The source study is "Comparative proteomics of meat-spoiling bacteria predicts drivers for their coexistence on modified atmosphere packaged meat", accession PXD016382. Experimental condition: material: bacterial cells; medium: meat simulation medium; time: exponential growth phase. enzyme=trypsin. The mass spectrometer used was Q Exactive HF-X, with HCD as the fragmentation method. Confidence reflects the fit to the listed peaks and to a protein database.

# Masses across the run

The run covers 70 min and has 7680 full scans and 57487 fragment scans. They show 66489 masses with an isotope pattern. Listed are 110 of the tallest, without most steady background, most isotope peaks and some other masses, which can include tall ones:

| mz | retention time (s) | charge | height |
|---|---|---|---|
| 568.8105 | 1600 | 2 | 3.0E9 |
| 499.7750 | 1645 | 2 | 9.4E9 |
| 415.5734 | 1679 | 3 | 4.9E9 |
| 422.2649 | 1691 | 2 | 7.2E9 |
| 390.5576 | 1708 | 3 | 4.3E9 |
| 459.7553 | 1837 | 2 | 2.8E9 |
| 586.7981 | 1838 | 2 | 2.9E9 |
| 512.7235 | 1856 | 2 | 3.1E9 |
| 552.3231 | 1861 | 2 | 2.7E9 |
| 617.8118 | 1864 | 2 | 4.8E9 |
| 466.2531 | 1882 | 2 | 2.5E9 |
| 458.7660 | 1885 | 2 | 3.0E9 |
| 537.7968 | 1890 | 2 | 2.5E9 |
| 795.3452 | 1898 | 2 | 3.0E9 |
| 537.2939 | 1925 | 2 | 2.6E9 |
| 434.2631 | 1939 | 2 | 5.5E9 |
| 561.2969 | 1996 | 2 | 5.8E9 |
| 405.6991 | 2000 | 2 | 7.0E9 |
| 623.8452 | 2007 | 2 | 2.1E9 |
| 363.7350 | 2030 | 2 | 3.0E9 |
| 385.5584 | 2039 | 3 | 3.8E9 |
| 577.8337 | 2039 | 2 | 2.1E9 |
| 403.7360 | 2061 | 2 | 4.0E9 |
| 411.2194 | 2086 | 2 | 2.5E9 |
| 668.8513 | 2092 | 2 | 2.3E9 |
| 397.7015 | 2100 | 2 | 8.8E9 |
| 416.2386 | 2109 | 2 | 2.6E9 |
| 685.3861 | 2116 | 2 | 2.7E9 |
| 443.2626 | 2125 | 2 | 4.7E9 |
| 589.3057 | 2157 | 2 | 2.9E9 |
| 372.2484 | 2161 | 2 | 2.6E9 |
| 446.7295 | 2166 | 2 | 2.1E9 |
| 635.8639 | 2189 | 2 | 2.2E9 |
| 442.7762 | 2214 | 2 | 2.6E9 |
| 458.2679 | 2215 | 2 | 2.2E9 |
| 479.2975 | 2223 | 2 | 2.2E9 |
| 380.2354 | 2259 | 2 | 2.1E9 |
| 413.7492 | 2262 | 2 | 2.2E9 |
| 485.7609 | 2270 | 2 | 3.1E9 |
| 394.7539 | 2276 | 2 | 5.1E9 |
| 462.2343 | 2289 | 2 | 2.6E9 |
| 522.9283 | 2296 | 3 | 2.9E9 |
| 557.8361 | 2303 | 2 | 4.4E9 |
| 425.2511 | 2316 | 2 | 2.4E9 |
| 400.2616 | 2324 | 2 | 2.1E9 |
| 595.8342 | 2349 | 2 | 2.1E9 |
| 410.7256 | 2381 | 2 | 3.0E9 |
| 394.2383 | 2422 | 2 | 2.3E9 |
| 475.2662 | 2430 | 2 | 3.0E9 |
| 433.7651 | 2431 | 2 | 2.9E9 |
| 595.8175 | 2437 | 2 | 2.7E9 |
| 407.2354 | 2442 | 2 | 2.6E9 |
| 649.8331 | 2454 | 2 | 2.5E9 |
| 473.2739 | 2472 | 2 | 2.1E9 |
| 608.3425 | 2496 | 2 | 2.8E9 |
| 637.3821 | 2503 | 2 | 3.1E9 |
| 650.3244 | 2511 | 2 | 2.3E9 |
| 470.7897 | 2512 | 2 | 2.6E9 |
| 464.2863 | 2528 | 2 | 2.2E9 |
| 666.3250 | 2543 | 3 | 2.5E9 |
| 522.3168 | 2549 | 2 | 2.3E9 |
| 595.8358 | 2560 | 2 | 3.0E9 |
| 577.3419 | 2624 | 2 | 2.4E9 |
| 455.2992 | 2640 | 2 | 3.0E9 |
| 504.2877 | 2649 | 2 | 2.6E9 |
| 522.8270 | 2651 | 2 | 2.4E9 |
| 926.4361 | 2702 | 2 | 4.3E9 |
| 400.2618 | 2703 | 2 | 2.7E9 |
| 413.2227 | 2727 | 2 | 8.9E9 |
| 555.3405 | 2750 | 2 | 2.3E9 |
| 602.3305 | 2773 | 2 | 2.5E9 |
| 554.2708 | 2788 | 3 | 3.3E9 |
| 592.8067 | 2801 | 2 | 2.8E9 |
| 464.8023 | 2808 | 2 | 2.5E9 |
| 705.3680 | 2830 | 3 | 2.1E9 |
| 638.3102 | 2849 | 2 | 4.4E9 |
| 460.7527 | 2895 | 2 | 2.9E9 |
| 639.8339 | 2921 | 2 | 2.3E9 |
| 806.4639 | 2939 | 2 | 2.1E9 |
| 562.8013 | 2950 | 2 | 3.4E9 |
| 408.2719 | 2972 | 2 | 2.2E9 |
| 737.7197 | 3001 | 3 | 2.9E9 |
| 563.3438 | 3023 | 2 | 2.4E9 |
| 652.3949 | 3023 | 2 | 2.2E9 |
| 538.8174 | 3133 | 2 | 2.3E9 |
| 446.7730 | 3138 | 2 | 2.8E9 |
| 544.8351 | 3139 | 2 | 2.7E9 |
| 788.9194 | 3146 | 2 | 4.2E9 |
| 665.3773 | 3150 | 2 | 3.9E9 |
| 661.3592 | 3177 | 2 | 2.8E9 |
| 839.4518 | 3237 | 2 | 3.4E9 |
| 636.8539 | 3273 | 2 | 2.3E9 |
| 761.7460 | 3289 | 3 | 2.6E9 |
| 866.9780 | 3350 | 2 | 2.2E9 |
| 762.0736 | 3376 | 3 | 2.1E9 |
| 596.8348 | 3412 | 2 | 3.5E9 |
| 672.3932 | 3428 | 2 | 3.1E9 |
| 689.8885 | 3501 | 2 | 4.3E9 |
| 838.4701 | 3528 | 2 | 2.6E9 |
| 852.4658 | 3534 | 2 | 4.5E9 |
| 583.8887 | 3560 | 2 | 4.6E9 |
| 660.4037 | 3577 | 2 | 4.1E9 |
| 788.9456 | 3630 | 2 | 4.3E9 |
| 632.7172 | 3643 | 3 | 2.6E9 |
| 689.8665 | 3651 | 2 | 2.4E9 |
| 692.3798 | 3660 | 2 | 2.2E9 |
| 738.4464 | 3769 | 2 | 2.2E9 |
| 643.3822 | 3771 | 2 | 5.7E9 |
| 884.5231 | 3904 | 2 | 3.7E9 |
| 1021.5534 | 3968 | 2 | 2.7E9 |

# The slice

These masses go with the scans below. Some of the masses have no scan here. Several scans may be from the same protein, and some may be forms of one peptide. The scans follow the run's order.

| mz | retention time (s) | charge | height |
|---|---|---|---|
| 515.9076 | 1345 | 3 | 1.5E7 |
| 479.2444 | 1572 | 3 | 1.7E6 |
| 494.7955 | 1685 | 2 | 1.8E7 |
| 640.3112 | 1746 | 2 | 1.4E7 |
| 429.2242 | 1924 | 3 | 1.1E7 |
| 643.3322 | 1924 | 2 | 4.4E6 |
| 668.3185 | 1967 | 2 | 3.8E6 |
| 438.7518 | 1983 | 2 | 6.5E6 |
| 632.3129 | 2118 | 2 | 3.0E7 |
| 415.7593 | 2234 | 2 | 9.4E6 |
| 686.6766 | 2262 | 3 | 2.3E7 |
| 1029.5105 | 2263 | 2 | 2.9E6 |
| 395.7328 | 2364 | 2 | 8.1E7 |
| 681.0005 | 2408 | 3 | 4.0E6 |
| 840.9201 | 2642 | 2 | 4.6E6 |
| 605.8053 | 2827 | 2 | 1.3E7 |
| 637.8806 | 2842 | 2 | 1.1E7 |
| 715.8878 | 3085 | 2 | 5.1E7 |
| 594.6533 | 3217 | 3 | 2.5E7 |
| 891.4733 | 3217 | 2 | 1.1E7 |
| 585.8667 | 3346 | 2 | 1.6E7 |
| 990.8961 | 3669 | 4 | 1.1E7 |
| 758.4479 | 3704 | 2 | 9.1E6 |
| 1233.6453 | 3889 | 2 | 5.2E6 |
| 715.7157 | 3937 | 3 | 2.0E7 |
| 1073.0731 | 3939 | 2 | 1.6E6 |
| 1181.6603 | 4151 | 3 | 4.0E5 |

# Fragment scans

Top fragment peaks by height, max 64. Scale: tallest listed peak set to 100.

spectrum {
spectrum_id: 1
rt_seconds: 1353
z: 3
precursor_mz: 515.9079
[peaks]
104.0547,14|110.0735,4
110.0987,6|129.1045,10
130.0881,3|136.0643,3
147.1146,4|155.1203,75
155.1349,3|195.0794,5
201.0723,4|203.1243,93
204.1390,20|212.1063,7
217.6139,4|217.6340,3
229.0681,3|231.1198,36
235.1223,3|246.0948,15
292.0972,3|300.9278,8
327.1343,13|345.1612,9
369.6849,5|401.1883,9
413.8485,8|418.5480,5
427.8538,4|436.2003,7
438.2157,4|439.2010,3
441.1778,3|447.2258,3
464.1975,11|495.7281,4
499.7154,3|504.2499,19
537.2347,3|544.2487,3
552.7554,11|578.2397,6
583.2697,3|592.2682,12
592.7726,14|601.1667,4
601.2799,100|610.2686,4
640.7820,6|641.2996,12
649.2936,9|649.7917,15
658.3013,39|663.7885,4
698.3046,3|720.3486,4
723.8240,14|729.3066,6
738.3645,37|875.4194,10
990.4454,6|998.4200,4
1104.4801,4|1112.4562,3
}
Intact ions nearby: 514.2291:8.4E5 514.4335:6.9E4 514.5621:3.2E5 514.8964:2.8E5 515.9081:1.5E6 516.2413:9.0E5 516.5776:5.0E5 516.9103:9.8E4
Explained peaks: none
Possible sequences: unidentified

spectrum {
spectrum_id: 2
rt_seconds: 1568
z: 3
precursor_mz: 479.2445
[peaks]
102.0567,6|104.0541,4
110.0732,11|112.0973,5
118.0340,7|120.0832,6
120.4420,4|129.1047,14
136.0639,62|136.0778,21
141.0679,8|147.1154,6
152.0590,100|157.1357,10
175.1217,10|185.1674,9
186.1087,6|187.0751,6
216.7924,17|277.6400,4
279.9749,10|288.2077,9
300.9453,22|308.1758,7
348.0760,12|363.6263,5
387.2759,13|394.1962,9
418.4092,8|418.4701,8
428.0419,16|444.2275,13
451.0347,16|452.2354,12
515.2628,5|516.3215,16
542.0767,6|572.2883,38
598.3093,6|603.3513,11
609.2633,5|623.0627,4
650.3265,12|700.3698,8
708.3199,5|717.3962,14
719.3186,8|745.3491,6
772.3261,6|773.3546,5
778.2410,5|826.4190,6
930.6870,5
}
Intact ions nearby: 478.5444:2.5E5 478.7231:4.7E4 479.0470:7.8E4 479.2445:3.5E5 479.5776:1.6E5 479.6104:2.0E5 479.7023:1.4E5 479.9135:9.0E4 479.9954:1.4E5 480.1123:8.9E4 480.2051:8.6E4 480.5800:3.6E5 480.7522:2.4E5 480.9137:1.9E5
Explained peaks: 175.1217 (y1 +R) | 288.2077 (y2 +I) | 387.2759 (y3 +V) | 516.3215 (y4 +E) | 603.3513 (y5 +S) | 717.3962 (y6 +N) | 444.2275 (b4) | 515.2628 (b5 +A) | 572.2883 (b6 +G) | 719.3186 (b7 +M(ox)) | 700.3698 (y6-NH3) | 452.2354 (y8-H2O²⁺) | 277.6400 (b6-H2O²⁺) | 102.0567 (imm E) | 104.0541 (imm M)
Possible sequences:
* RTADAGM(ox)NSEVIR, probability 0.99
Source protein: Bifunctional protein FolD (folD, A0A1D2L758)

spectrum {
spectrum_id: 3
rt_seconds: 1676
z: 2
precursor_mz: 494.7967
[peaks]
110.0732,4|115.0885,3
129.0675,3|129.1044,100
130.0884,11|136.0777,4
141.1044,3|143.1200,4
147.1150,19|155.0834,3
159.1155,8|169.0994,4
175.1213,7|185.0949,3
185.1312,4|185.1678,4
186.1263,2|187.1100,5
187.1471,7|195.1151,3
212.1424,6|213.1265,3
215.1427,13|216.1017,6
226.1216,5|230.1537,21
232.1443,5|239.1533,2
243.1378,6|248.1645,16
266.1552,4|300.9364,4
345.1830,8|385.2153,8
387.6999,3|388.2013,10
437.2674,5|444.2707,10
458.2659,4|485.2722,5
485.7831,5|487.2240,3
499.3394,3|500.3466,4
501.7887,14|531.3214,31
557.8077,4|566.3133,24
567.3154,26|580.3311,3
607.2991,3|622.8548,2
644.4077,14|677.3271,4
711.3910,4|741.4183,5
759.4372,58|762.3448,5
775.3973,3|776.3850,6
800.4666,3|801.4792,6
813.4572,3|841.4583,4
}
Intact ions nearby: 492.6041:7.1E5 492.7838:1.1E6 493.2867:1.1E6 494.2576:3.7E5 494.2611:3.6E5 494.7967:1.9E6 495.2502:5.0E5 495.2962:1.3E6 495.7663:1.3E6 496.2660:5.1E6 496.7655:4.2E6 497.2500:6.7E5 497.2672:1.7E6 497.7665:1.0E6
Explained peaks: 147.1150 (y1 +K) | 248.1645 (y2 +T) | 531.3214 (y5 +PSV) | 644.4077 (y6 +L) | 759.4372 (y7 +D) | 444.2707 (y8²⁺ +K) | 230.1537 (b2 +TK) | 345.1830 (b3 +D) | 458.2659 (b4 +L) | 741.4183 (b7 +PSV) | 129.1044 (y1-H2O) | 130.0884 (y1-NH3) | 212.1424 (b2-H2O) | 213.1265 (b2-NH3) | 385.2153 (internal-PSVT)
Possible sequences:
* TKDLPSVTK, probability 0.99
Source protein: Bifunctional protein FolD (folD, A0A1D2L758)

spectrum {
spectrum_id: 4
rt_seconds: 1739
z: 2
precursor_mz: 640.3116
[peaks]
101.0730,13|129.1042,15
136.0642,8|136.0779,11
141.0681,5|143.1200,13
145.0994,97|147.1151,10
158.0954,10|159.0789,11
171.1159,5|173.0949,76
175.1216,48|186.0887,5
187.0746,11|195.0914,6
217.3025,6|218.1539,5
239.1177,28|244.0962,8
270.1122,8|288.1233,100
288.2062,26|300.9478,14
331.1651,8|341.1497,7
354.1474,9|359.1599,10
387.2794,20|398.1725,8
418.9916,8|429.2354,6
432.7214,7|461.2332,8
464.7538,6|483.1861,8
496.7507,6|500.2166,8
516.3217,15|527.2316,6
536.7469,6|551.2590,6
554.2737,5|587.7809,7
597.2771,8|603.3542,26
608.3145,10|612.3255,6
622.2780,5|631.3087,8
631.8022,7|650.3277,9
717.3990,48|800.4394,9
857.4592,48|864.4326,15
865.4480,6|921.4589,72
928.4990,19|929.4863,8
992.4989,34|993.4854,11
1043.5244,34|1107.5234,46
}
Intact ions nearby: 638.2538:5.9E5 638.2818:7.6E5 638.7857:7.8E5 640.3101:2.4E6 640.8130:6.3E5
Relative to scan 2, the neutral mass is about 156.10 Da lighter. Shared peaks include scan 2's y1, y2, y3, y4, y5 and y6. Moved by the same mass: that scan's b4 to 288.1233 (b3 here), b5 to 359.1599 (b4 here).
Explained peaks: 175.1216 (y1 +R) | 288.2062 (y2 +I) | 387.2794 (y3 +V) | 516.3217 (y4 +E) | 603.3542 (y5 +S) | 717.3990 (y6 +N) | 864.4326 (y7 +M(ox)) | 432.7214 (y7²⁺) | 921.4589 (y8 +G) | 461.2332 (y8²⁺) | 992.4989 (y9 +A) | 496.7507 (y9²⁺) | 1107.5234 (y10 +D) | 173.0949 (b2 +TA) | 288.1233 (b3 +D) | 359.1599 (b4 +A) | 158.0954 (y1-NH3) | 800.4394 (y7-CH4SO) | 857.4592 (y8-CH4SO) | 429.2354 (y8-CH4SO²⁺) | 928.4990 (y9-CH4SO) | 464.7538 (y9-CH4SO²⁺) | 1043.5244 (y10-CH4SO) | 270.1122 (b3-H2O) | 341.1497 (b4-H2O) | 398.1725 (b5-H2O) | 145.0994 (a2) | 331.1651 (a4) | 608.3145 (p-CH4SO²⁺) | 631.3087 (p-H2O²⁺) | 631.8022 (p-NH3²⁺) | 159.0789 (internal-AD-CO) | 187.0746 (internal-AD) | 244.0962 (internal-DAG)
Possible sequences:
* TADAGM(ox)NSEVIR, probability 0.99
Source protein: Bifunctional protein FolD (folD, A0A1D2L758)

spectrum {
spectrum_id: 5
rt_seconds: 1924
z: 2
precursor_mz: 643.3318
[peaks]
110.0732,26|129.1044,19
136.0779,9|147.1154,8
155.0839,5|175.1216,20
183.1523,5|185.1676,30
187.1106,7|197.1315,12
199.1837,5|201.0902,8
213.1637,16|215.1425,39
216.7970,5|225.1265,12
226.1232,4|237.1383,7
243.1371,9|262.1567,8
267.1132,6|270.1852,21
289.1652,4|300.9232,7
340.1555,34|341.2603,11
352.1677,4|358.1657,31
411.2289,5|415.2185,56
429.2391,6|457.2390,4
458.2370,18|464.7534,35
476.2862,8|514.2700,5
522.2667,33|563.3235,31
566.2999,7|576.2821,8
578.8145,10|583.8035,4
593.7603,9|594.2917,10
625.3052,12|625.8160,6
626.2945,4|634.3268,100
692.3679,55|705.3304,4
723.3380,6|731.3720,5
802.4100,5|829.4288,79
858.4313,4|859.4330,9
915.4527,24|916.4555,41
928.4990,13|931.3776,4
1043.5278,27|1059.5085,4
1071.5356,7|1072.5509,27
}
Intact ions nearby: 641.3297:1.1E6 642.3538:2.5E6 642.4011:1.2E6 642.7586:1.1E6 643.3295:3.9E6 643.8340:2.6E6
Explained peaks: 175.1216 (y1 +R) | 262.1567 (y2 +S) | 476.2862 (y4 +TI) | 563.3235 (y5 +S) | 692.3679 (y6 +E) | 829.4288 (y7 +H) | 415.2185 (y7²⁺) | 928.4990 (y8 +V) | 464.7534 (y8²⁺) | 1043.5278 (y9 +D) | 522.2667 (y9²⁺) | 578.8145 (y10²⁺ +I) | 243.1371 (b2 +EI) | 358.1657 (b3 +D) | 457.2390 (b4 +V) | 594.2917 (b5 +H) | 723.3380 (b6 +E) | 225.1265 (b2-H2O) | 340.1555 (b3-H2O) | 576.2821 (b5-H2O) | 705.3304 (b6-H2O) | 215.1425 (a2) | 429.2391 (a4) | 566.2999 (a5) | 634.3268 (p-H2O²⁺) | 237.1383 (internal-VH) | 267.1132 (internal-HE) | 352.1677 (internal-DVH) | 110.0732 (imm H)
Possible sequences:
* EIDVHESTISR, probability 0.99
Source protein: RNA polymerase sigma-54 factor (rpoN, A0A1D2LU76)

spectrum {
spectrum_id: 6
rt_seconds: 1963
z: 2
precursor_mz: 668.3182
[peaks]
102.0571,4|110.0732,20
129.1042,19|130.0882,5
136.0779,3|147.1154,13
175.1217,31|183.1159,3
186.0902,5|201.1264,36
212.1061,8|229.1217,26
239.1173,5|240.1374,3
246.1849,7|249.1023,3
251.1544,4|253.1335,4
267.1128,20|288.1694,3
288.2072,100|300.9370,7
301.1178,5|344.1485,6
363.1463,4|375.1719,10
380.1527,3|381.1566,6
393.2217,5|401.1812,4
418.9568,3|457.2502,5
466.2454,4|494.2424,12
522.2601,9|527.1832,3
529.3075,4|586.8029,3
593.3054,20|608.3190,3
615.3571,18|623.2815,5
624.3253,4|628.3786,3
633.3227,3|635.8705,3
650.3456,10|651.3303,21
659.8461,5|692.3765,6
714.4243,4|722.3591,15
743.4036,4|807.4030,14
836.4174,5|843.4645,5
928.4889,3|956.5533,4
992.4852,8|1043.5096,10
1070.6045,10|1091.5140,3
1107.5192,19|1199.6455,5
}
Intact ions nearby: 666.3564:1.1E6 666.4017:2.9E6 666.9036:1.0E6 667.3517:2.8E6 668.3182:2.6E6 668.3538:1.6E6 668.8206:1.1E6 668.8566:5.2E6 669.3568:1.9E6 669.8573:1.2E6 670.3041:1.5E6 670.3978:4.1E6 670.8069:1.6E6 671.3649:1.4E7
Explained peaks: 147.1154 (y1 +K) | 246.1849 (y2 +V) | 393.2217 (y3 +M(ox)) | 522.2601 (y4 +E) | 593.3054 (y5 +A) | 692.3765 (y6 +V) | 807.4030 (y7 +D) | 992.4852 (y9 +GQ) | 1107.5192 (y10 +D) | 229.1217 (b2 +VE) | 344.1485 (b3 +D) | 129.1042 (y1-H2O) | 130.0882 (y1-NH3) | 529.3075 (y5-CH4SO) | 628.3786 (y6-CH4SO) | 743.4036 (y7-CH4SO) | 928.4889 (y9-CH4SO) | 1043.5096 (y10-CH4SO) | 201.1264 (a2) | 301.1178 (internal-DGQ) | 102.0571 (imm E)
Possible sequences:
* VEDGQDVAEM(ox)VK, probability 0.99
Source protein: Aldo/keto reductase (pgoN, A0A1D2LJN4)

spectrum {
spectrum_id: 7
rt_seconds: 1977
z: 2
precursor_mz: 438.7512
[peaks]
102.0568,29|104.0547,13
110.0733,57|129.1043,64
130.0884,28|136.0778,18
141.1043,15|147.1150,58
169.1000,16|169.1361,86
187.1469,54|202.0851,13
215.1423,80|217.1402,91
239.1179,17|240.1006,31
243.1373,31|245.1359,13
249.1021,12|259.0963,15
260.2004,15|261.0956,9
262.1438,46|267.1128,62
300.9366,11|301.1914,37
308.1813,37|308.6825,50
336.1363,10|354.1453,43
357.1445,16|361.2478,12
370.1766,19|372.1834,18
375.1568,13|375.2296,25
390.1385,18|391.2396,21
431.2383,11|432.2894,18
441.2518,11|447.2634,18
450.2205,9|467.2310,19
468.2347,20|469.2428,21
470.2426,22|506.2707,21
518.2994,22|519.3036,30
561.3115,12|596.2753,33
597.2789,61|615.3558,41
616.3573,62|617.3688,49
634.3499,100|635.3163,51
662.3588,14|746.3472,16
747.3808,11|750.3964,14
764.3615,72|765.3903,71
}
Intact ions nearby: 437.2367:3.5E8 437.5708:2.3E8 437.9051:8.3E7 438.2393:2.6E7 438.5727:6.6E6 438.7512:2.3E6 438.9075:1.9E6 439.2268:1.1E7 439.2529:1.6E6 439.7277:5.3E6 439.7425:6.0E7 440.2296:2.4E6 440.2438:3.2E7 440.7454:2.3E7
Explained peaks: 147.1150 (y1 +K) | 301.1914 (y3 +PG) | 561.3115 (y5 +PY) | 662.3588 (y6 +T) | 215.1423 (b2 +TL) | 129.1043 (y1-H2O) | 130.0884 (y1-NH3) | 187.1469 (a2) | 136.0778 (imm Y)
Possible sequences:
* TLTPYPGK, probability 0.90
Source protein: RNA polymerase sigma-54 factor (rpoN, A0A1D2LU76)
Likely also present: HESLEVPASNVK, charge 3, m/z 437.24; its peaks: 267.1128 (b2) | 354.1453 (b3) | 447.2634 (y4) | 467.2310 (b4) | 518.2994 (y5) | 596.2753 (b5) | 615.3558 (y6)

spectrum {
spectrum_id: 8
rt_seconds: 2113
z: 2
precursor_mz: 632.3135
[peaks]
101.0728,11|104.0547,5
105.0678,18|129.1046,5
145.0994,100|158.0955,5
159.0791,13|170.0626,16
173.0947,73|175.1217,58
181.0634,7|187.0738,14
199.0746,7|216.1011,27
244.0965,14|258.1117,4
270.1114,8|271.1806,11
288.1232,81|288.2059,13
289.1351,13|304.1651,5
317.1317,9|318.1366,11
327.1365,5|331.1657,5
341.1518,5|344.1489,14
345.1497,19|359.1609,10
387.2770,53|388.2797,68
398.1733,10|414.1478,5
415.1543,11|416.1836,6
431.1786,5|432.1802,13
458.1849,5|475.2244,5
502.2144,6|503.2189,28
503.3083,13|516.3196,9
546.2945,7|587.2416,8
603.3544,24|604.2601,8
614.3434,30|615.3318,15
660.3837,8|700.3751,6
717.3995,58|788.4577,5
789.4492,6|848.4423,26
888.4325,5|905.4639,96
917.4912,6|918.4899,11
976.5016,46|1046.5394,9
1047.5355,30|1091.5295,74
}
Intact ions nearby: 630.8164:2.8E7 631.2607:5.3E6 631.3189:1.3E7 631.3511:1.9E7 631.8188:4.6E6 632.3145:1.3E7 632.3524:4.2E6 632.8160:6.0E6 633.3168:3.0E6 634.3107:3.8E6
Compared with scan 4, the neutral mass is about 16.00 Da lighter. Shared peaks include that scan's b3, b4, y1, y2, y3, y4, y5 and y6. Shifted by that mass: that scan's y7 to 848.4423, y8 to 905.4639, y9 to 976.5016, y10 to 1091.5295.
Explained peaks: 175.1217 (y1 +R) | 288.2059 (y2 +I) | 387.2770 (y3 +V) | 516.3196 (y4 +E) | 603.3544 (y5 +S) | 717.3995 (y6 +N) | 848.4423 (y7 +M) | 905.4639 (y8 +G) | 976.5016 (y9 +A) | 1091.5295 (y10 +D) | 173.0947 (b2 +TA) | 288.1232 (b3 +D) | 359.1609 (b4 +A) | 416.1836 (b5 +G) | 158.0955 (y1-NH3) | 271.1806 (y2-NH3) | 700.3751 (y6-NH3) | 888.4325 (y8-NH3) | 270.1114 (b3-H2O) | 341.1518 (b4-H2O) | 398.1733 (b5-H2O) | 145.0994 (a2) | 331.1657 (a4) | 159.0791 (internal-AD-CO) | 187.0738 (internal-AD) | 244.0965 (internal-DAG) | 258.1117 (internal-ADA) | 104.0547 (imm M)
Possible sequences:
* TADAGMNSEVIR, probability 0.99
Source protein: Bifunctional protein FolD (folD, A0A1D2L758)

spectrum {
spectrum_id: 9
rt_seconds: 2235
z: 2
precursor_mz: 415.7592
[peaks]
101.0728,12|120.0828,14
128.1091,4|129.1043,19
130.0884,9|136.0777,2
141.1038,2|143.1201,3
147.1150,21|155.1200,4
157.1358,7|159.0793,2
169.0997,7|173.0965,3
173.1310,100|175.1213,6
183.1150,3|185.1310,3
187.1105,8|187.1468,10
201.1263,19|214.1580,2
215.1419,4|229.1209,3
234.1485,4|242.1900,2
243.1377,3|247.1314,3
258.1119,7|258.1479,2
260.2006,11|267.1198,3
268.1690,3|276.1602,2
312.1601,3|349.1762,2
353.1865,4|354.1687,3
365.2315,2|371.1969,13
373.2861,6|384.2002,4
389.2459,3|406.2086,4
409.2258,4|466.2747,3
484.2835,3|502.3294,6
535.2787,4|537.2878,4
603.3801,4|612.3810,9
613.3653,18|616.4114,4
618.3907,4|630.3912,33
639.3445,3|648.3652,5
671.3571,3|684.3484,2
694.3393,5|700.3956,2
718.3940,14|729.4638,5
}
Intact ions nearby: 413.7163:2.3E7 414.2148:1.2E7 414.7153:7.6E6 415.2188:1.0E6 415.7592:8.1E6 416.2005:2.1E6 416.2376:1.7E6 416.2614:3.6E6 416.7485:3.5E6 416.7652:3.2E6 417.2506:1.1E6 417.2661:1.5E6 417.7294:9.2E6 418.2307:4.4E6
Explained peaks: 147.1150 (y1 +K) | 260.2006 (y2 +I) | 373.2861 (y3 +L) | 502.3294 (y4 +E) | 630.3912 (y5 +Q) | 729.4638 (y6 +V) | 365.2315 (y6²⁺) | 201.1263 (b2 +TV) | 129.1043 (y1-H2O) | 130.0884 (y1-NH3) | 242.1900 (y2-H2O) | 612.3810 (y5-H2O) | 613.3653 (y5-NH3) | 183.1150 (b2-H2O) | 312.1601 (b3-NH3) | 173.1310 (a2) | 215.1419 (internal-EL-CO) | 243.1377 (internal-EL) | 258.1119 (internal-QE) | 353.1865 (internal-QEL-H2O) | 371.1969 (internal-QEL) | 484.2835 (internal-QELI) | 101.0728 (imm Q)
Possible sequences:
* TVQELIK, probability 0.99
Source protein: RNA polymerase sigma-54 factor (rpoN, A0A1D2LU76)

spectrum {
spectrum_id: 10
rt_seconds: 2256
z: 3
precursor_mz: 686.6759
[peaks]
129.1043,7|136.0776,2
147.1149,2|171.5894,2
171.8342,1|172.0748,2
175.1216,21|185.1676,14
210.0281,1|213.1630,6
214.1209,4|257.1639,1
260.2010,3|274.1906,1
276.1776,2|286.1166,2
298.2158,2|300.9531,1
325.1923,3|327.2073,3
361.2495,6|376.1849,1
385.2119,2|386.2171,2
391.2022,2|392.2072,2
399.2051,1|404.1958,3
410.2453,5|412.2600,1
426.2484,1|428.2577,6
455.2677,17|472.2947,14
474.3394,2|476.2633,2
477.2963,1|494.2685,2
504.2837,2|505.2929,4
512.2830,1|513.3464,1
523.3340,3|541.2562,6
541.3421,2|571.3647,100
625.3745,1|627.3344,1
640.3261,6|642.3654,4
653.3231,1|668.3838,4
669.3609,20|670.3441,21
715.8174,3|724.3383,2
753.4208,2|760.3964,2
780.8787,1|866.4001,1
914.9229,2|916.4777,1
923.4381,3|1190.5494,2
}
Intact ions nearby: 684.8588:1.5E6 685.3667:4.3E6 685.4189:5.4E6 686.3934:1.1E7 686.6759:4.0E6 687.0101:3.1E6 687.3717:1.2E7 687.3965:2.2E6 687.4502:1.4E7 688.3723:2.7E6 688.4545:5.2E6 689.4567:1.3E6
Explained peaks: 175.1216 (y1 +R) | 404.1958 (y3 +ND) | 541.2562 (y4 +H) | 640.3261 (y5 +V) | 916.4777 (y7 +YI) | 1190.5494 (y9 +NC(cam)) | 724.3383 (y11²⁺ +QE) | 780.8787 (y12²⁺ +I) | 923.4381 (y15²⁺ +NGN) | 213.1630 (b2 +IV) | 327.2073 (b3 +N) | 715.8174 (y11-NH3²⁺) | 914.9229 (y15-NH3²⁺) | 185.1676 (a2) | 136.0776 (imm Y)
Possible sequences:
* IVNGNIQENC(cam)YIVHNDR, probability 0.99
Source protein: MBL fold metallo-hydrolase (yqgX, A0A1D2KCQ7)

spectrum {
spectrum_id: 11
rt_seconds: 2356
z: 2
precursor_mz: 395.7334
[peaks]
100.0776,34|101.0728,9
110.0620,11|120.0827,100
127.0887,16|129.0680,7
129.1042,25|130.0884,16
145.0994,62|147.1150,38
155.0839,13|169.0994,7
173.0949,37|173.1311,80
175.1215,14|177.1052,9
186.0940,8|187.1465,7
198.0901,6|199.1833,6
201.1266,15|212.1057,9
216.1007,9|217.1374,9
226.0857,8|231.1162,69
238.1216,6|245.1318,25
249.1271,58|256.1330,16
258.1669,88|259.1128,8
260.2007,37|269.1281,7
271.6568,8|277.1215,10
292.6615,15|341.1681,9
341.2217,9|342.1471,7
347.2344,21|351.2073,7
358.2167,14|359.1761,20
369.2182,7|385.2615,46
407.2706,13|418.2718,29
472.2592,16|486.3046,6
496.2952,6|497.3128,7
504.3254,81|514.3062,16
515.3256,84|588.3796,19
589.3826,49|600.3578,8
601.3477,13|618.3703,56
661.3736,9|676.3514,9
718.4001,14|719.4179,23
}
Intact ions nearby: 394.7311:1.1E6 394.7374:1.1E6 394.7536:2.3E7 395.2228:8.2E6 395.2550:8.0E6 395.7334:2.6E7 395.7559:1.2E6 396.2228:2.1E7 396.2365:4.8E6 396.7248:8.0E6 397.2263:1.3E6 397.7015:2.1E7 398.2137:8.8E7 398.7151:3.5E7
Explained peaks: 147.1150 (y1 +K) | 260.2007 (y2 +L) | 407.2706 (y3 +F) | 504.3254 (y4 +P) | 618.3703 (y5 +N) | 719.4179 (y6 +T) | 173.0949 (b2 +AT) | 129.1042 (y1-H2O) | 130.0884 (y1-NH3) | 601.3477 (y5-NH3) | 351.2073 (y6-H2O²⁺) | 155.0839 (b2-H2O) | 269.1281 (b3-H2O) | 145.0994 (a2) | 358.2167 (internal-PFL) | 359.1761 (internal-NPF) | 472.2592 (internal-NPFL) | 120.0827 (imm F)
Possible sequences:
* ATNPFLK, probability 0.99
Source protein: MBL fold metallo-hydrolase (yqgX, A0A1D2KCQ7)

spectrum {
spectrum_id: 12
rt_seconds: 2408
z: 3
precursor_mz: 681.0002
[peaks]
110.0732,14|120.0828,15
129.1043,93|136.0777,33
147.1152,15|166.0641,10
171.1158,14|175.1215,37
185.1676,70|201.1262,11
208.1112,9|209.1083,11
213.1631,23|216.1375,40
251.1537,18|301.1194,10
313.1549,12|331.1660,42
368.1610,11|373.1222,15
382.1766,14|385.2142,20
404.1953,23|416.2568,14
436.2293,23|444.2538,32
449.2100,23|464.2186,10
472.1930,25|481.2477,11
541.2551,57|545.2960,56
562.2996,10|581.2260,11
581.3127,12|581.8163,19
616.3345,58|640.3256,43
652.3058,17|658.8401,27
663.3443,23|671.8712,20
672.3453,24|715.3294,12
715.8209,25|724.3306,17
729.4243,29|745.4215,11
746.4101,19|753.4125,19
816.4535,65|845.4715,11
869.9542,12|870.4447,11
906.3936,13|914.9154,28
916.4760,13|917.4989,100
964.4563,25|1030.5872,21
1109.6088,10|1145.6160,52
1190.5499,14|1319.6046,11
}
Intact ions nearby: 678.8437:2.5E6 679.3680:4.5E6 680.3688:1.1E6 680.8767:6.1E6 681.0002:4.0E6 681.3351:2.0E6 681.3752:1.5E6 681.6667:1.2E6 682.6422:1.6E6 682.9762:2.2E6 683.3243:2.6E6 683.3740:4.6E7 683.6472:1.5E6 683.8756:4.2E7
Explained peaks: 175.1215 (y1 +R) | 404.1953 (y3 +ND) | 541.2551 (y4 +H) | 640.3256 (y5 +V) | 753.4125 (y6 +I) | 916.4760 (y7 +Y) | 1190.5499 (y9 +NC(cam)) | 1319.6046 (y10 +E) | 724.3306 (y11²⁺ +Q) | 914.9154 (y15²⁺) | 964.4563 (y16²⁺ +V) | 213.1631 (b2 +IV) | 481.2477 (b5 +NGN(-nh3)) | 715.3294 (y11-H2O²⁺) | 715.8209 (y11-NH3²⁺) | 464.2186 (b5-NH3) | 185.1676 (a2) | 368.1610 (internal-VNGN(-nh3)) | 382.1766 (internal-NGN(-nh3)I) | 110.0732 (imm H) | 136.0777 (imm Y)
Possible sequences:
* IVNGN(-nh3)IQENC(cam)YIVHNDR, probability 0.35
* IVN(-nh3)GNIQENC(cam)YIVHNDR, probability 0.35
* other, probability 0.30
These differ only in where the modification sits.
Source protein: MBL fold metallo-hydrolase (yqgX, A0A1D2KCQ7), if the peptide is right

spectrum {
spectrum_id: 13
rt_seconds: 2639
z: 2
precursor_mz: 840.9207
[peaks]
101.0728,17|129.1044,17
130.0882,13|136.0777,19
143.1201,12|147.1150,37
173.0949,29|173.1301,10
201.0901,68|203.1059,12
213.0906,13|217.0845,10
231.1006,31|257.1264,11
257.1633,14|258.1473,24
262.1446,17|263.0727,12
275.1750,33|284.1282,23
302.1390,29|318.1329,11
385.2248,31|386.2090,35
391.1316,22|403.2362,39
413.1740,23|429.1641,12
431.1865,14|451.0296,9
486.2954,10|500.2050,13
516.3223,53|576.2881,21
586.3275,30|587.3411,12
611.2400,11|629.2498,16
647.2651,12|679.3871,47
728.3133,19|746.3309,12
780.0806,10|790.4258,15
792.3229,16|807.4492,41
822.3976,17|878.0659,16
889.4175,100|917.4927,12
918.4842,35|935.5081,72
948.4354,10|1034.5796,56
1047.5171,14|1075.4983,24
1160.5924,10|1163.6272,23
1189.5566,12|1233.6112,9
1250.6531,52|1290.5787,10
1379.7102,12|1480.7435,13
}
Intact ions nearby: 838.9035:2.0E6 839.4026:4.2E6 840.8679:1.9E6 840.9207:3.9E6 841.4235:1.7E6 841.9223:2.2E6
Explained peaks: 147.1150 (y1 +K) | 275.1750 (y2 +Q) | 403.2362 (y3 +Q) | 516.3223 (y4 +L) | 679.3871 (y5 +Y) | 807.4492 (y6 +Q) | 935.5081 (y7 +Q) | 1034.5796 (y8 +V) | 1163.6272 (y9 +E) | 1250.6531 (y10 +S) | 1379.7102 (y11 +E) | 1480.7435 (y12 +T) | 201.0901 (b2 +AE) | 302.1390 (b3 +T) | 431.1865 (b4 +E) | 647.2651 (b6 +SE) | 746.3309 (b7 +V) | 129.1044 (y1-H2O) | 130.0882 (y1-NH3) | 257.1633 (y2-H2O) | 258.1473 (y2-NH3) | 385.2248 (y3-H2O) | 386.2090 (y3-NH3) | 790.4258 (y6-NH3) | 918.4842 (y7-NH3) | 284.1282 (b3-H2O) | 413.1740 (b4-H2O) | 500.2050 (b5-H2O) | 629.2498 (b6-H2O) | 728.3133 (b7-H2O) | 173.0949 (a2) | 203.1059 (internal-ET-CO) | 213.0906 (internal-ET-H2O) | 217.0845 (internal-ES) | 231.1006 (internal-ET) | 257.1264 (internal-QQ) | 318.1329 (internal-TES) | 101.0728 (imm Q) | 136.0777 (imm Y)
Possible sequences:
* AETESEVQQYLQQK, probability 0.99
Source protein: RNA polymerase sigma-54 factor (rpoN, A0A1D2LU76)

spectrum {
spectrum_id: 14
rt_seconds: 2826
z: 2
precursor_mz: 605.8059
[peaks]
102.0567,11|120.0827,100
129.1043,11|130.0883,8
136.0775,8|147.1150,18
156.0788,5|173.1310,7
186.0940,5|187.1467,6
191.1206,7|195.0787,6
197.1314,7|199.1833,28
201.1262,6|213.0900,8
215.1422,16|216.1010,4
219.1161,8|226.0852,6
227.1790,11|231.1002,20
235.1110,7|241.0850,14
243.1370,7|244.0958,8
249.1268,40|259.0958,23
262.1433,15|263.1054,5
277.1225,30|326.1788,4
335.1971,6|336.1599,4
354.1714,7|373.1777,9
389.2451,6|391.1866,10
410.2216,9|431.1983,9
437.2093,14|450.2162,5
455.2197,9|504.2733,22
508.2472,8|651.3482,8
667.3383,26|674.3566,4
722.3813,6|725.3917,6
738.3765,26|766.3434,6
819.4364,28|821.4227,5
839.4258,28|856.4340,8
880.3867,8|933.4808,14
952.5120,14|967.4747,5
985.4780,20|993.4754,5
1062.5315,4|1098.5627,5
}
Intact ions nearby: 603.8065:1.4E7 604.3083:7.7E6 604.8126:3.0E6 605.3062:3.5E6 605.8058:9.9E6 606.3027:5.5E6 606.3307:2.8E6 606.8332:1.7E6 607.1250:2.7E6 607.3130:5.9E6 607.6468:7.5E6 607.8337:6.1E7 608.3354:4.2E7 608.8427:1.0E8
Explained peaks: 147.1150 (y1 +K) | 262.1433 (y2 +D) | 391.1866 (y3 +E) | 504.2733 (y4 +L) | 667.3383 (y5 +Y) | 738.3765 (y6 +A) | 839.4258 (y7 +T) | 952.5120 (y8 +L) | 259.0958 (b2 +EE) | 129.1043 (y1-H2O) | 130.0883 (y1-NH3) | 373.1777 (y3-H2O) | 821.4227 (y7-H2O) | 241.0850 (b2-H2O) | 354.1714 (b3-H2O) | 455.2197 (b4-H2O) | 102.0567 (a1) | 231.1002 (a2) | 336.1599 (internal-TAY) | 136.0775 (imm Y)
Possible sequences:
* EELTAYLEDK, probability 0.99
Source protein: RNA polymerase sigma-54 factor (rpoN, A0A1D2LU76)

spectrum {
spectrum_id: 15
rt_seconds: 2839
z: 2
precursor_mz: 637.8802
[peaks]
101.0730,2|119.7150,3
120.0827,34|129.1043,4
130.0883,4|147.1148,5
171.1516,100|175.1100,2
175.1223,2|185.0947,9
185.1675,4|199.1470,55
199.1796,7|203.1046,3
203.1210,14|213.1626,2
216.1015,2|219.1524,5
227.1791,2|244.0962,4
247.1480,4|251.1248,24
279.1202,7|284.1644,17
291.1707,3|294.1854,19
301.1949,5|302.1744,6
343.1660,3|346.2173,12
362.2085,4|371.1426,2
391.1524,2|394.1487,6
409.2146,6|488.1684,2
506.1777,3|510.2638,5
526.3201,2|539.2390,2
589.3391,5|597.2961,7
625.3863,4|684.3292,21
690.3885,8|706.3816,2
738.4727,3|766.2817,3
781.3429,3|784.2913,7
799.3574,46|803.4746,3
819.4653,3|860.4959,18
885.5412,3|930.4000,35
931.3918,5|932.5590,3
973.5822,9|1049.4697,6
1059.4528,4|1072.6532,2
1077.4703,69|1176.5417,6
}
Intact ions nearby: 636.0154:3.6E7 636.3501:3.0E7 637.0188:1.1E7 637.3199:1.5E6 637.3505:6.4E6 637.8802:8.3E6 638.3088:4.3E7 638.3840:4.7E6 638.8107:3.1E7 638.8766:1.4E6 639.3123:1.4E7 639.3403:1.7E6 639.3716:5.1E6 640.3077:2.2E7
Explained peaks: 147.1148 (y1 +K) | 291.1707 (y3 +SG) | 362.2085 (y4 +A) | 589.3391 (y7 +GGI) | 690.3885 (y8 +T) | 803.4746 (y9 +L) | 860.4959 (y10 +G) | 973.5822 (y11 +I) | 1072.6532 (y12 +V) | 203.1046 (b2 +TT) | 302.1744 (b3 +V) | 129.1043 (y1-H2O) | 130.0883 (y1-NH3) | 185.0947 (b2-H2O) | 284.1644 (b3-H2O) | 175.1100 (a2)
Possible sequences:
* TTVIGLTGGIASGK, probability 0.90
Source protein: Dephospho-CoA kinase (coaE, A0A1D2K8R8)
Likely also present: VVFMDSSTDFK, charge 2, m/z 638.31; its peaks: 199.1470 (b2) | 294.1854 (y2) | 346.2173 (b3) | 409.2146 (y3) | 510.2638 (y4) | 597.2961 (y5) | 684.3292 (y6) | 799.3574 (y7) | 930.4000 (y8) | 1077.4703 (y9) | 1176.5417 (y10)

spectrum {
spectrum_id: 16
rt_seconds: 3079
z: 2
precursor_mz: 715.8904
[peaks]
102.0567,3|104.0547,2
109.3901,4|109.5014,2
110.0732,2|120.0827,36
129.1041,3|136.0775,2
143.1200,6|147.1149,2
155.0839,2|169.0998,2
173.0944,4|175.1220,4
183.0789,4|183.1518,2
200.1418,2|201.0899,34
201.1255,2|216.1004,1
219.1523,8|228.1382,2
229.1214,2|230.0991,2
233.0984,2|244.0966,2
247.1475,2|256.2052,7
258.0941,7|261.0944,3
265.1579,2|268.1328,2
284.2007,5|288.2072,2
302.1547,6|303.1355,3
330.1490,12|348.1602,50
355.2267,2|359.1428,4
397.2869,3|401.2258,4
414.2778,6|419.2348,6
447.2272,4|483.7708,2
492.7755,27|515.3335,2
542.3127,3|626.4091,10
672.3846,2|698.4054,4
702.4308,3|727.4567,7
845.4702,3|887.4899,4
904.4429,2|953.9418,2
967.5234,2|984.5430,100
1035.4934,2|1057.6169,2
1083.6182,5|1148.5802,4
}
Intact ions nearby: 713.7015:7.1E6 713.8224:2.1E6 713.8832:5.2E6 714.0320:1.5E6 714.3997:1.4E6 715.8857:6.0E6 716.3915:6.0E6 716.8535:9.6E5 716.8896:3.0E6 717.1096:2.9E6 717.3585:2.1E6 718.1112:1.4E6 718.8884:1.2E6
Explained peaks: 175.1220 (y1 +R) | 288.2072 (y2 +I) | 626.4091 (y6) | 727.4567 (y7 +T) | 887.4899 (y8 +C(cam)) | 984.5430 (y9 +P) | 492.7755 (y9²⁺) | 1083.6182 (y10 +V) | 542.3127 (y10²⁺) | 201.0899 (b2 +EA) | 348.1602 (b3 +F) | 447.2272 (b4 +V) | 355.2267 (y7-H2O²⁺) | 967.5234 (y9-NH3) | 483.7708 (y9-H2O²⁺) | 183.0789 (b2-H2O) | 330.1490 (b3-H2O) | 102.0567 (a1) | 173.0944 (a2) | 419.2348 (a4) | 169.0998 (internal-PA) | 219.1523 (internal-FV-CO) | 230.0991 (internal-PC(cam)-CO) | 247.1475 (internal-FV) | 258.0941 (internal-PC(cam)) | 284.2007 (internal-GII) | 359.1428 (internal-PC(cam)T) | 120.0827 (imm F)
Possible sequences:
* EAFVPC(cam)TPAGIIR, probability 0.99
Source protein: Bifunctional protein FolD (folD, A0A1D2L758)

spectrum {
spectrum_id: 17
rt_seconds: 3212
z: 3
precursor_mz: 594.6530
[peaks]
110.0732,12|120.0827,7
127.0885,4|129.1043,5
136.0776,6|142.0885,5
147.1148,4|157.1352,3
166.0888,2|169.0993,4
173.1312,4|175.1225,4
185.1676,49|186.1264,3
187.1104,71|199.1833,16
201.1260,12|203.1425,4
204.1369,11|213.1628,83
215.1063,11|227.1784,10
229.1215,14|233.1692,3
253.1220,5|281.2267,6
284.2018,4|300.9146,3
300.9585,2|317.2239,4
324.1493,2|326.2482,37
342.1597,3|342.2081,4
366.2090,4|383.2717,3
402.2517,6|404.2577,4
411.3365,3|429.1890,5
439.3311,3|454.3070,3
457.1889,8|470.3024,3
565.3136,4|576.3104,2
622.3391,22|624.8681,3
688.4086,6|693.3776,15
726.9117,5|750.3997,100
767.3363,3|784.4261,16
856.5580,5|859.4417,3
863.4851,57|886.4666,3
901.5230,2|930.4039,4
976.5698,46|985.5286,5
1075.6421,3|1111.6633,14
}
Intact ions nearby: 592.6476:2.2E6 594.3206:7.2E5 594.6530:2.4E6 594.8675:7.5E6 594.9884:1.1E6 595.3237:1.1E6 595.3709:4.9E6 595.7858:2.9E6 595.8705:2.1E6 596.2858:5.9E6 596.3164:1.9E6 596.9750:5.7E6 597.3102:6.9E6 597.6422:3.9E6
Explained peaks: 147.1148 (y1 +K) | 204.1369 (y2 +G) | 317.2239 (y3 +I) | 404.2577 (y4 +S) | 688.4086 (y7 +GNL) | 901.5230 (y9 +NV) | 1111.6633 (y11 +PI) | 624.8681 (y12²⁺ +H) | 726.9117 (y14²⁺ +GF) | 784.4261 (y15²⁺ +D) | 215.1063 (b2 +DV) | 129.1043 (y1-H2O) | 186.1264 (y2-H2O) | 187.1104 (a2) | 342.1597 (internal-GFH) | 457.1889 (internal-DGFH) | 110.0732 (imm H) | 120.0827 (imm F)
Possible sequences:
* DVDGFHPINVGNLSIGK, probability 0.99
Source protein: Bifunctional protein FolD (folD, A0A1D2L758)
Likely also present: IVILGAGYGGLR, charge 2, m/z 594.87; its peaks: 175.1225 (y1) | 213.1628 (b2) | 326.2482 (b3) | 402.2517 (y4) | 439.3311 (b4) | 565.3136 (y5) | 622.3391 (y6) | 693.3776 (y7) | 750.3997 (y8) | 863.4851 (y9) | 976.5698 (y10) | 1075.6421 (y11)

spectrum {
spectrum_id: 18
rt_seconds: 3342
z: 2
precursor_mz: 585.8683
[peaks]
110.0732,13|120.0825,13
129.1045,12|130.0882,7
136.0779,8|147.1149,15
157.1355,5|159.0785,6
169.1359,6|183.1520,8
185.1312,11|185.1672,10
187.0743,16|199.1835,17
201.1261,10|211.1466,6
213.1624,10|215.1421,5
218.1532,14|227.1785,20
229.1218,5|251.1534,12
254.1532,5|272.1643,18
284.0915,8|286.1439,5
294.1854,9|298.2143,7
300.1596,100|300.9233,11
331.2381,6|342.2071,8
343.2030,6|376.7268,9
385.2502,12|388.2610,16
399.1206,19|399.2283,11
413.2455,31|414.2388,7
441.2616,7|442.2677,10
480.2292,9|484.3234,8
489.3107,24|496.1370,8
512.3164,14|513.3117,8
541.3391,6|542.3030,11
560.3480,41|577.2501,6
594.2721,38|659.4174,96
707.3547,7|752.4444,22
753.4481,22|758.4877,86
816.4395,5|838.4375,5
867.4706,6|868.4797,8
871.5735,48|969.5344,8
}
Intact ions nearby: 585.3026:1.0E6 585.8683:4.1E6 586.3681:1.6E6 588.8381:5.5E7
Explained peaks: 147.1149 (y1 +K) | 218.1532 (y2 +A) | 331.2381 (y3 +L) | 388.2610 (y4 +G) | 489.3107 (y5 +T) | 560.3480 (y6 +A) | 659.4174 (y7 +V) | 758.4877 (y8 +V) | 871.5735 (y9 +L) | 187.0743 (b2 +AD) | 300.1596 (b3 +I) | 413.2455 (b4 +L) | 512.3164 (b5 +V) | 129.1045 (y1-H2O) | 130.0882 (y1-NH3) | 201.1261 (y2-NH3) | 484.3234 (y10-NH3²⁺) | 541.3391 (y11-H2O²⁺) | 159.0785 (a2) | 272.1643 (a3) | 385.2502 (a4) | 157.1355 (internal-LA-CO) | 185.1312 (internal-LA) | 185.1672 (internal-LV-CO) | 199.1835 (internal-IL-CO) | 213.1624 (internal-LV) | 227.1785 (internal-IL) | 229.1218 (internal-DI) | 342.2071 (internal-DIL) | 343.2030 (internal-ATGL)
Possible sequences:
* ADILVVATGLAK, probability 0.99
Source protein: Bifunctional protein FolD (folD, A0A1D2L758)

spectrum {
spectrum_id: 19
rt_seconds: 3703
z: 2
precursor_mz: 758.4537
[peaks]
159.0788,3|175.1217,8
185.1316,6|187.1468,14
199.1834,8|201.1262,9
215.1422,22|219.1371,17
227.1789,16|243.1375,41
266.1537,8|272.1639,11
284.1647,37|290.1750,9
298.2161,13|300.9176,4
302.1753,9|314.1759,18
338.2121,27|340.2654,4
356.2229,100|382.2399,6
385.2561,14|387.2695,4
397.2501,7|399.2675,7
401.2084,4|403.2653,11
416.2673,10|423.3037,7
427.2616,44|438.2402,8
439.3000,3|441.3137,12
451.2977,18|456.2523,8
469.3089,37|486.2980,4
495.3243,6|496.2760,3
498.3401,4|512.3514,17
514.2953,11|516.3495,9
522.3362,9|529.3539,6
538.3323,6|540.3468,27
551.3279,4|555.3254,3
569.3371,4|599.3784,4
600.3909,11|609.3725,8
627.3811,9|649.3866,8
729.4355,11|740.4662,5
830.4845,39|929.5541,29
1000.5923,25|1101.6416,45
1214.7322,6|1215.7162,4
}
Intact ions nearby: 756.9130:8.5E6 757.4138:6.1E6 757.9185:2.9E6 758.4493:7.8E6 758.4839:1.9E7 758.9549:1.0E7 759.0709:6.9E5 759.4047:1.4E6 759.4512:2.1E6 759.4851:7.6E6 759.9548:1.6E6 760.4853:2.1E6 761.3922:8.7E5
Explained peaks: 175.1217 (y1 +R) | 416.2673 (y3 +LQ) | 529.3539 (y4 +I) | 600.3909 (y5 +A) | 729.4355 (y6 +E) | 830.4845 (y7 +T) | 929.5541 (y8 +V) | 1000.5923 (y9 +A) | 1101.6416 (y10 +T) | 551.3279 (y10²⁺) | 1214.7322 (y11 +I) | 201.1262 (b2 +IS) | 302.1753 (b3 +T) | 649.3866 (y12-H2O²⁺) | 284.1647 (b3-H2O) | 397.2501 (b4-H2O) | 569.3371 (b6-H2O) | 272.1639 (internal-TAV) | 298.2161 (internal-AIL) | 314.1759 (internal-EAI) | 401.2084 (internal-AVTE) | 427.2616 (internal-EAIL)
Possible sequences:
* ISTITAVTEAILQR, probability 0.99
Source protein: RNA polymerase sigma-54 factor (rpoN, A0A1D2LU76)

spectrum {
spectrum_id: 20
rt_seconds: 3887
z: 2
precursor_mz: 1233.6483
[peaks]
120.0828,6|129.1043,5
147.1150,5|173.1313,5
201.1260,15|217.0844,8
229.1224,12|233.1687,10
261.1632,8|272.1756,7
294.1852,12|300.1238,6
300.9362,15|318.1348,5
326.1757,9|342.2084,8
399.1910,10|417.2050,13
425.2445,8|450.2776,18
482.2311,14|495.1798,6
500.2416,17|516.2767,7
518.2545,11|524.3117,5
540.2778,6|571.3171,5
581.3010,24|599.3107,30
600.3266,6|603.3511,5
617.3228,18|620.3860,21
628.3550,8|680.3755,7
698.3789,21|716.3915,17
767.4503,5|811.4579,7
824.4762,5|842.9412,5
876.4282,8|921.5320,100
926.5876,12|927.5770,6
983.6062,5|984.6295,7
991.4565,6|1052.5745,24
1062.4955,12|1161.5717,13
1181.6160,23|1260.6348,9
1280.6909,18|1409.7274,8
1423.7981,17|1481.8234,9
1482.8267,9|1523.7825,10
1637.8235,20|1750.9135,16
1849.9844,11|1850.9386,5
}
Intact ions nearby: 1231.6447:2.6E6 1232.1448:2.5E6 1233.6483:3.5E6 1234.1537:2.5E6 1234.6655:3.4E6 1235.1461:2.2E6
Explained peaks: 147.1150 (y1 +K) | 294.1852 (y2 +F) | 450.2776 (y4 +GV) | 620.3860 (y6 +GL) | 767.4503 (y7 +F) | 824.4762 (y8 +G) | 921.5320 (y9 +P) | 1052.5745 (y10 +M) | 1181.6160 (y11 +E) | 1280.6909 (y12 +V) | 1409.7274 (y13 +E) | 1523.7825 (y14 +N) | 1637.8235 (y15 +N) | 1750.9135 (y16 +L) | 1849.9844 (y17 +V) | 201.1260 (b2 +SL) | 417.2050 (b4 +TD) | 518.2545 (b5 +T) | 617.3228 (b6 +V) | 716.3915 (b7 +V) | 129.1043 (y1-H2O) | 399.1910 (b4-H2O) | 500.2416 (b5-H2O) | 599.3107 (b6-H2O) | 698.3789 (b7-H2O) | 173.1313 (a2) | 217.0844 (internal-TD) | 229.1224 (internal-EV) | 300.1238 (internal-TDT-H2O) | 318.1348 (internal-TDT) | 120.0828 (imm F)
Possible sequences:
* SLTDTVVLNNEVEMPGFGLGVFK, probability 0.99
Source protein: Aldo/keto reductase (pgoN, A0A1D2LJN4)

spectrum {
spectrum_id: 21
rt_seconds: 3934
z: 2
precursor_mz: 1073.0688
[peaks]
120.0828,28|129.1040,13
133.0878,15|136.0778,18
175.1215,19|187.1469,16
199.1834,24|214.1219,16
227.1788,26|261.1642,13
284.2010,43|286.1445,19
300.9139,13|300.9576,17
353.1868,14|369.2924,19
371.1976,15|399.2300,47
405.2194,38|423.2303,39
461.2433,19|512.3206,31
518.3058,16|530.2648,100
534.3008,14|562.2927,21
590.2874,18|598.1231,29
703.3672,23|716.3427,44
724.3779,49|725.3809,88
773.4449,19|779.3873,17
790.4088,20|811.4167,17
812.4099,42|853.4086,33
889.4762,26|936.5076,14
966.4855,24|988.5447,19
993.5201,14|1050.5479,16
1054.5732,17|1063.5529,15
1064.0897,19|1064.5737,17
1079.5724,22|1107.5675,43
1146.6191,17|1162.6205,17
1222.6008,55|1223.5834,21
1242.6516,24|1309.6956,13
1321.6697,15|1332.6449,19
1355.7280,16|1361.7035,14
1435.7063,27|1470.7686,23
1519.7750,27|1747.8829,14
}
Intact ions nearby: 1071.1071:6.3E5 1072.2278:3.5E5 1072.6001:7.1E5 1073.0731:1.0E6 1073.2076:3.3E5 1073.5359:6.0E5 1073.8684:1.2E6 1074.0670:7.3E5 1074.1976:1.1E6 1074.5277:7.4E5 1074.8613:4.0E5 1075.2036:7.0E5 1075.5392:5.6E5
Explained peaks: 530.2648 (y5) | 716.3427 (y6 +W) | 853.4086 (y7 +H) | 966.4855 (y8 +I) | 1079.5724 (y9 +L) | 1242.6516 (y10 +Y) | 1355.7280 (y11 +L) | 1470.7686 (y12 +D) | 284.2010 (b3 +LGL) | 399.2300 (b4 +D) | 562.2927 (b5 +Y) | 790.4088 (b7 +LD) | 129.1040 (y1-H2O) | 534.3008 (a5) | 286.1445 (internal-GLD) | 136.0778 (imm Y)
Possible sequences:
* LGLDYLDLYLIHWPGNDK, probability 0.99
Source protein: Aldo/keto reductase (pgoN, A0A1D2LJN4)

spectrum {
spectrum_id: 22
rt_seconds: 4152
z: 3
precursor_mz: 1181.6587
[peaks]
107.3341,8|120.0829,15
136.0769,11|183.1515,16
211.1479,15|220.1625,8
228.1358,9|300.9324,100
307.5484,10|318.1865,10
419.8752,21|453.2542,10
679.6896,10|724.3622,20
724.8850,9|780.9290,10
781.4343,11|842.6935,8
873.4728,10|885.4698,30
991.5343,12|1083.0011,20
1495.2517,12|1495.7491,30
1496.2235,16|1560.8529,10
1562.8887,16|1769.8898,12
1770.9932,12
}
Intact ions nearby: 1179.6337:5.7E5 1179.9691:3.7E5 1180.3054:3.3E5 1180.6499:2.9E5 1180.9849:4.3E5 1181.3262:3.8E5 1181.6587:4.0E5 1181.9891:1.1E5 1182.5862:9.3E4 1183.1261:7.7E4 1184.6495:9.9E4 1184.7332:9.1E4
Explained peaks: 885.4698 (y17²⁺) | 228.1358 (b2 +LN) | 1560.8529 (b14) | 780.9290 (b14²⁺) | 1770.9932 (b16 +PL) | 781.4343 (b14²⁺ M+1)
Possible sequences:
* LNQDETVHGILVQLPLPTGIDSDLVLDAIDPTK via the M+3 peak, probability 0.60
* other, probability 0.40
Source protein: Bifunctional protein FolD (folD, A0A1D2L758), if the peptide is right

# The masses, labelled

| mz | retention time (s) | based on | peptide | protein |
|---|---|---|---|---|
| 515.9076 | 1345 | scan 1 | unknown | - |
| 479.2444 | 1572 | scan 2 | RTADAGM(ox)NSEVIR | folD |
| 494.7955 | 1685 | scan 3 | TKDLPSVTK | folD |
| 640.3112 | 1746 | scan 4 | TADAGM(ox)NSEVIR | folD |
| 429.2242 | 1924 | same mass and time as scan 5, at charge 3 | EIDVHESTISR | rpoN |
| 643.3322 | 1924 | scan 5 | EIDVHESTISR | rpoN |
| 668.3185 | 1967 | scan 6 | VEDGQDVAEM(ox)VK | pgoN |
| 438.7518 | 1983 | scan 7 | TLTPYPGK | rpoN |
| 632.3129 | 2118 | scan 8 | TADAGMNSEVIR | folD |
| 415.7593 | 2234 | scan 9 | TVQELIK | rpoN |
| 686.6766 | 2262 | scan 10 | IVNGNIQENC(cam)YIVHNDR | yqgX |
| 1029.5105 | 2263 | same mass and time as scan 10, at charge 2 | IVNGNIQENC(cam)YIVHNDR | yqgX |
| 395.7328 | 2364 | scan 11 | ATNPFLK | yqgX |
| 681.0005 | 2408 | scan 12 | IVNGN(-nh3)IQENC(cam)YIVHNDR (only a guess) | yqgX, if the peptide is right |
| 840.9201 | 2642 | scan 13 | AETESEVQQYLQQK | rpoN |
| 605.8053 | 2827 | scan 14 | EELTAYLEDK | rpoN |
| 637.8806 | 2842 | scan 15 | TTVIGLTGGIASGK | coaE |
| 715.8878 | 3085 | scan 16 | EAFVPC(cam)TPAGIIR | folD |
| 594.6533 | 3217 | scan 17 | DVDGFHPINVGNLSIGK | folD |
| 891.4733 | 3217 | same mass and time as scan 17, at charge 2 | DVDGFHPINVGNLSIGK | folD |
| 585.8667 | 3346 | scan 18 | ADILVVATGLAK | folD |
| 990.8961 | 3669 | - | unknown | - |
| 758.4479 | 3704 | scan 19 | ISTITAVTEAILQR | rpoN |
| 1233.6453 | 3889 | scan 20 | SLTDTVVLNNEVEMPGFGLGVFK | pgoN |
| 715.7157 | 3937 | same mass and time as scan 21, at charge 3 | LGLDYLDLYLIHWPGNDK | pgoN |
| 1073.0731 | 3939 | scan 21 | LGLDYLDLYLIHWPGNDK | pgoN |
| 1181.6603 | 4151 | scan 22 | LNQDETVHGILVQLPLPTGIDSDLVLDAIDPTK via the M+3 peak (uncertain) | folD, if the peptide is right |

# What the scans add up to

- Scans 2, 3, 4, 8, 16, 17 and 18: 6 peptides of Bifunctional protein FolD (folD, A0A1D2L758). These scans cover residues 56-68, 118-147, 192-200 and 202-213 of its 283 residues. Scan 22 may belong here too.
- Scans 5, 7, 9, 13, 14 and 19: 6 peptides of RNA polymerase sigma-54 factor (rpoN, A0A1D2LU76). These scans cover residues 33-42, 221-228, 275-288, 303-316, 339-349 and 382-388 of its 439 residues.
- Scans 6, 20 and 21: 3 peptides of Aldo/keto reductase (pgoN, A0A1D2LJN4). These scans cover residues 4-38 and 105-122 of its 281 residues.
- Scans 10 and 11: 2 peptides of MBL fold metallo-hydrolase (yqgX, A0A1D2KCQ7). These scans cover residues 7-23 and 199-205 of its 205 residues. Scan 12 may belong here too.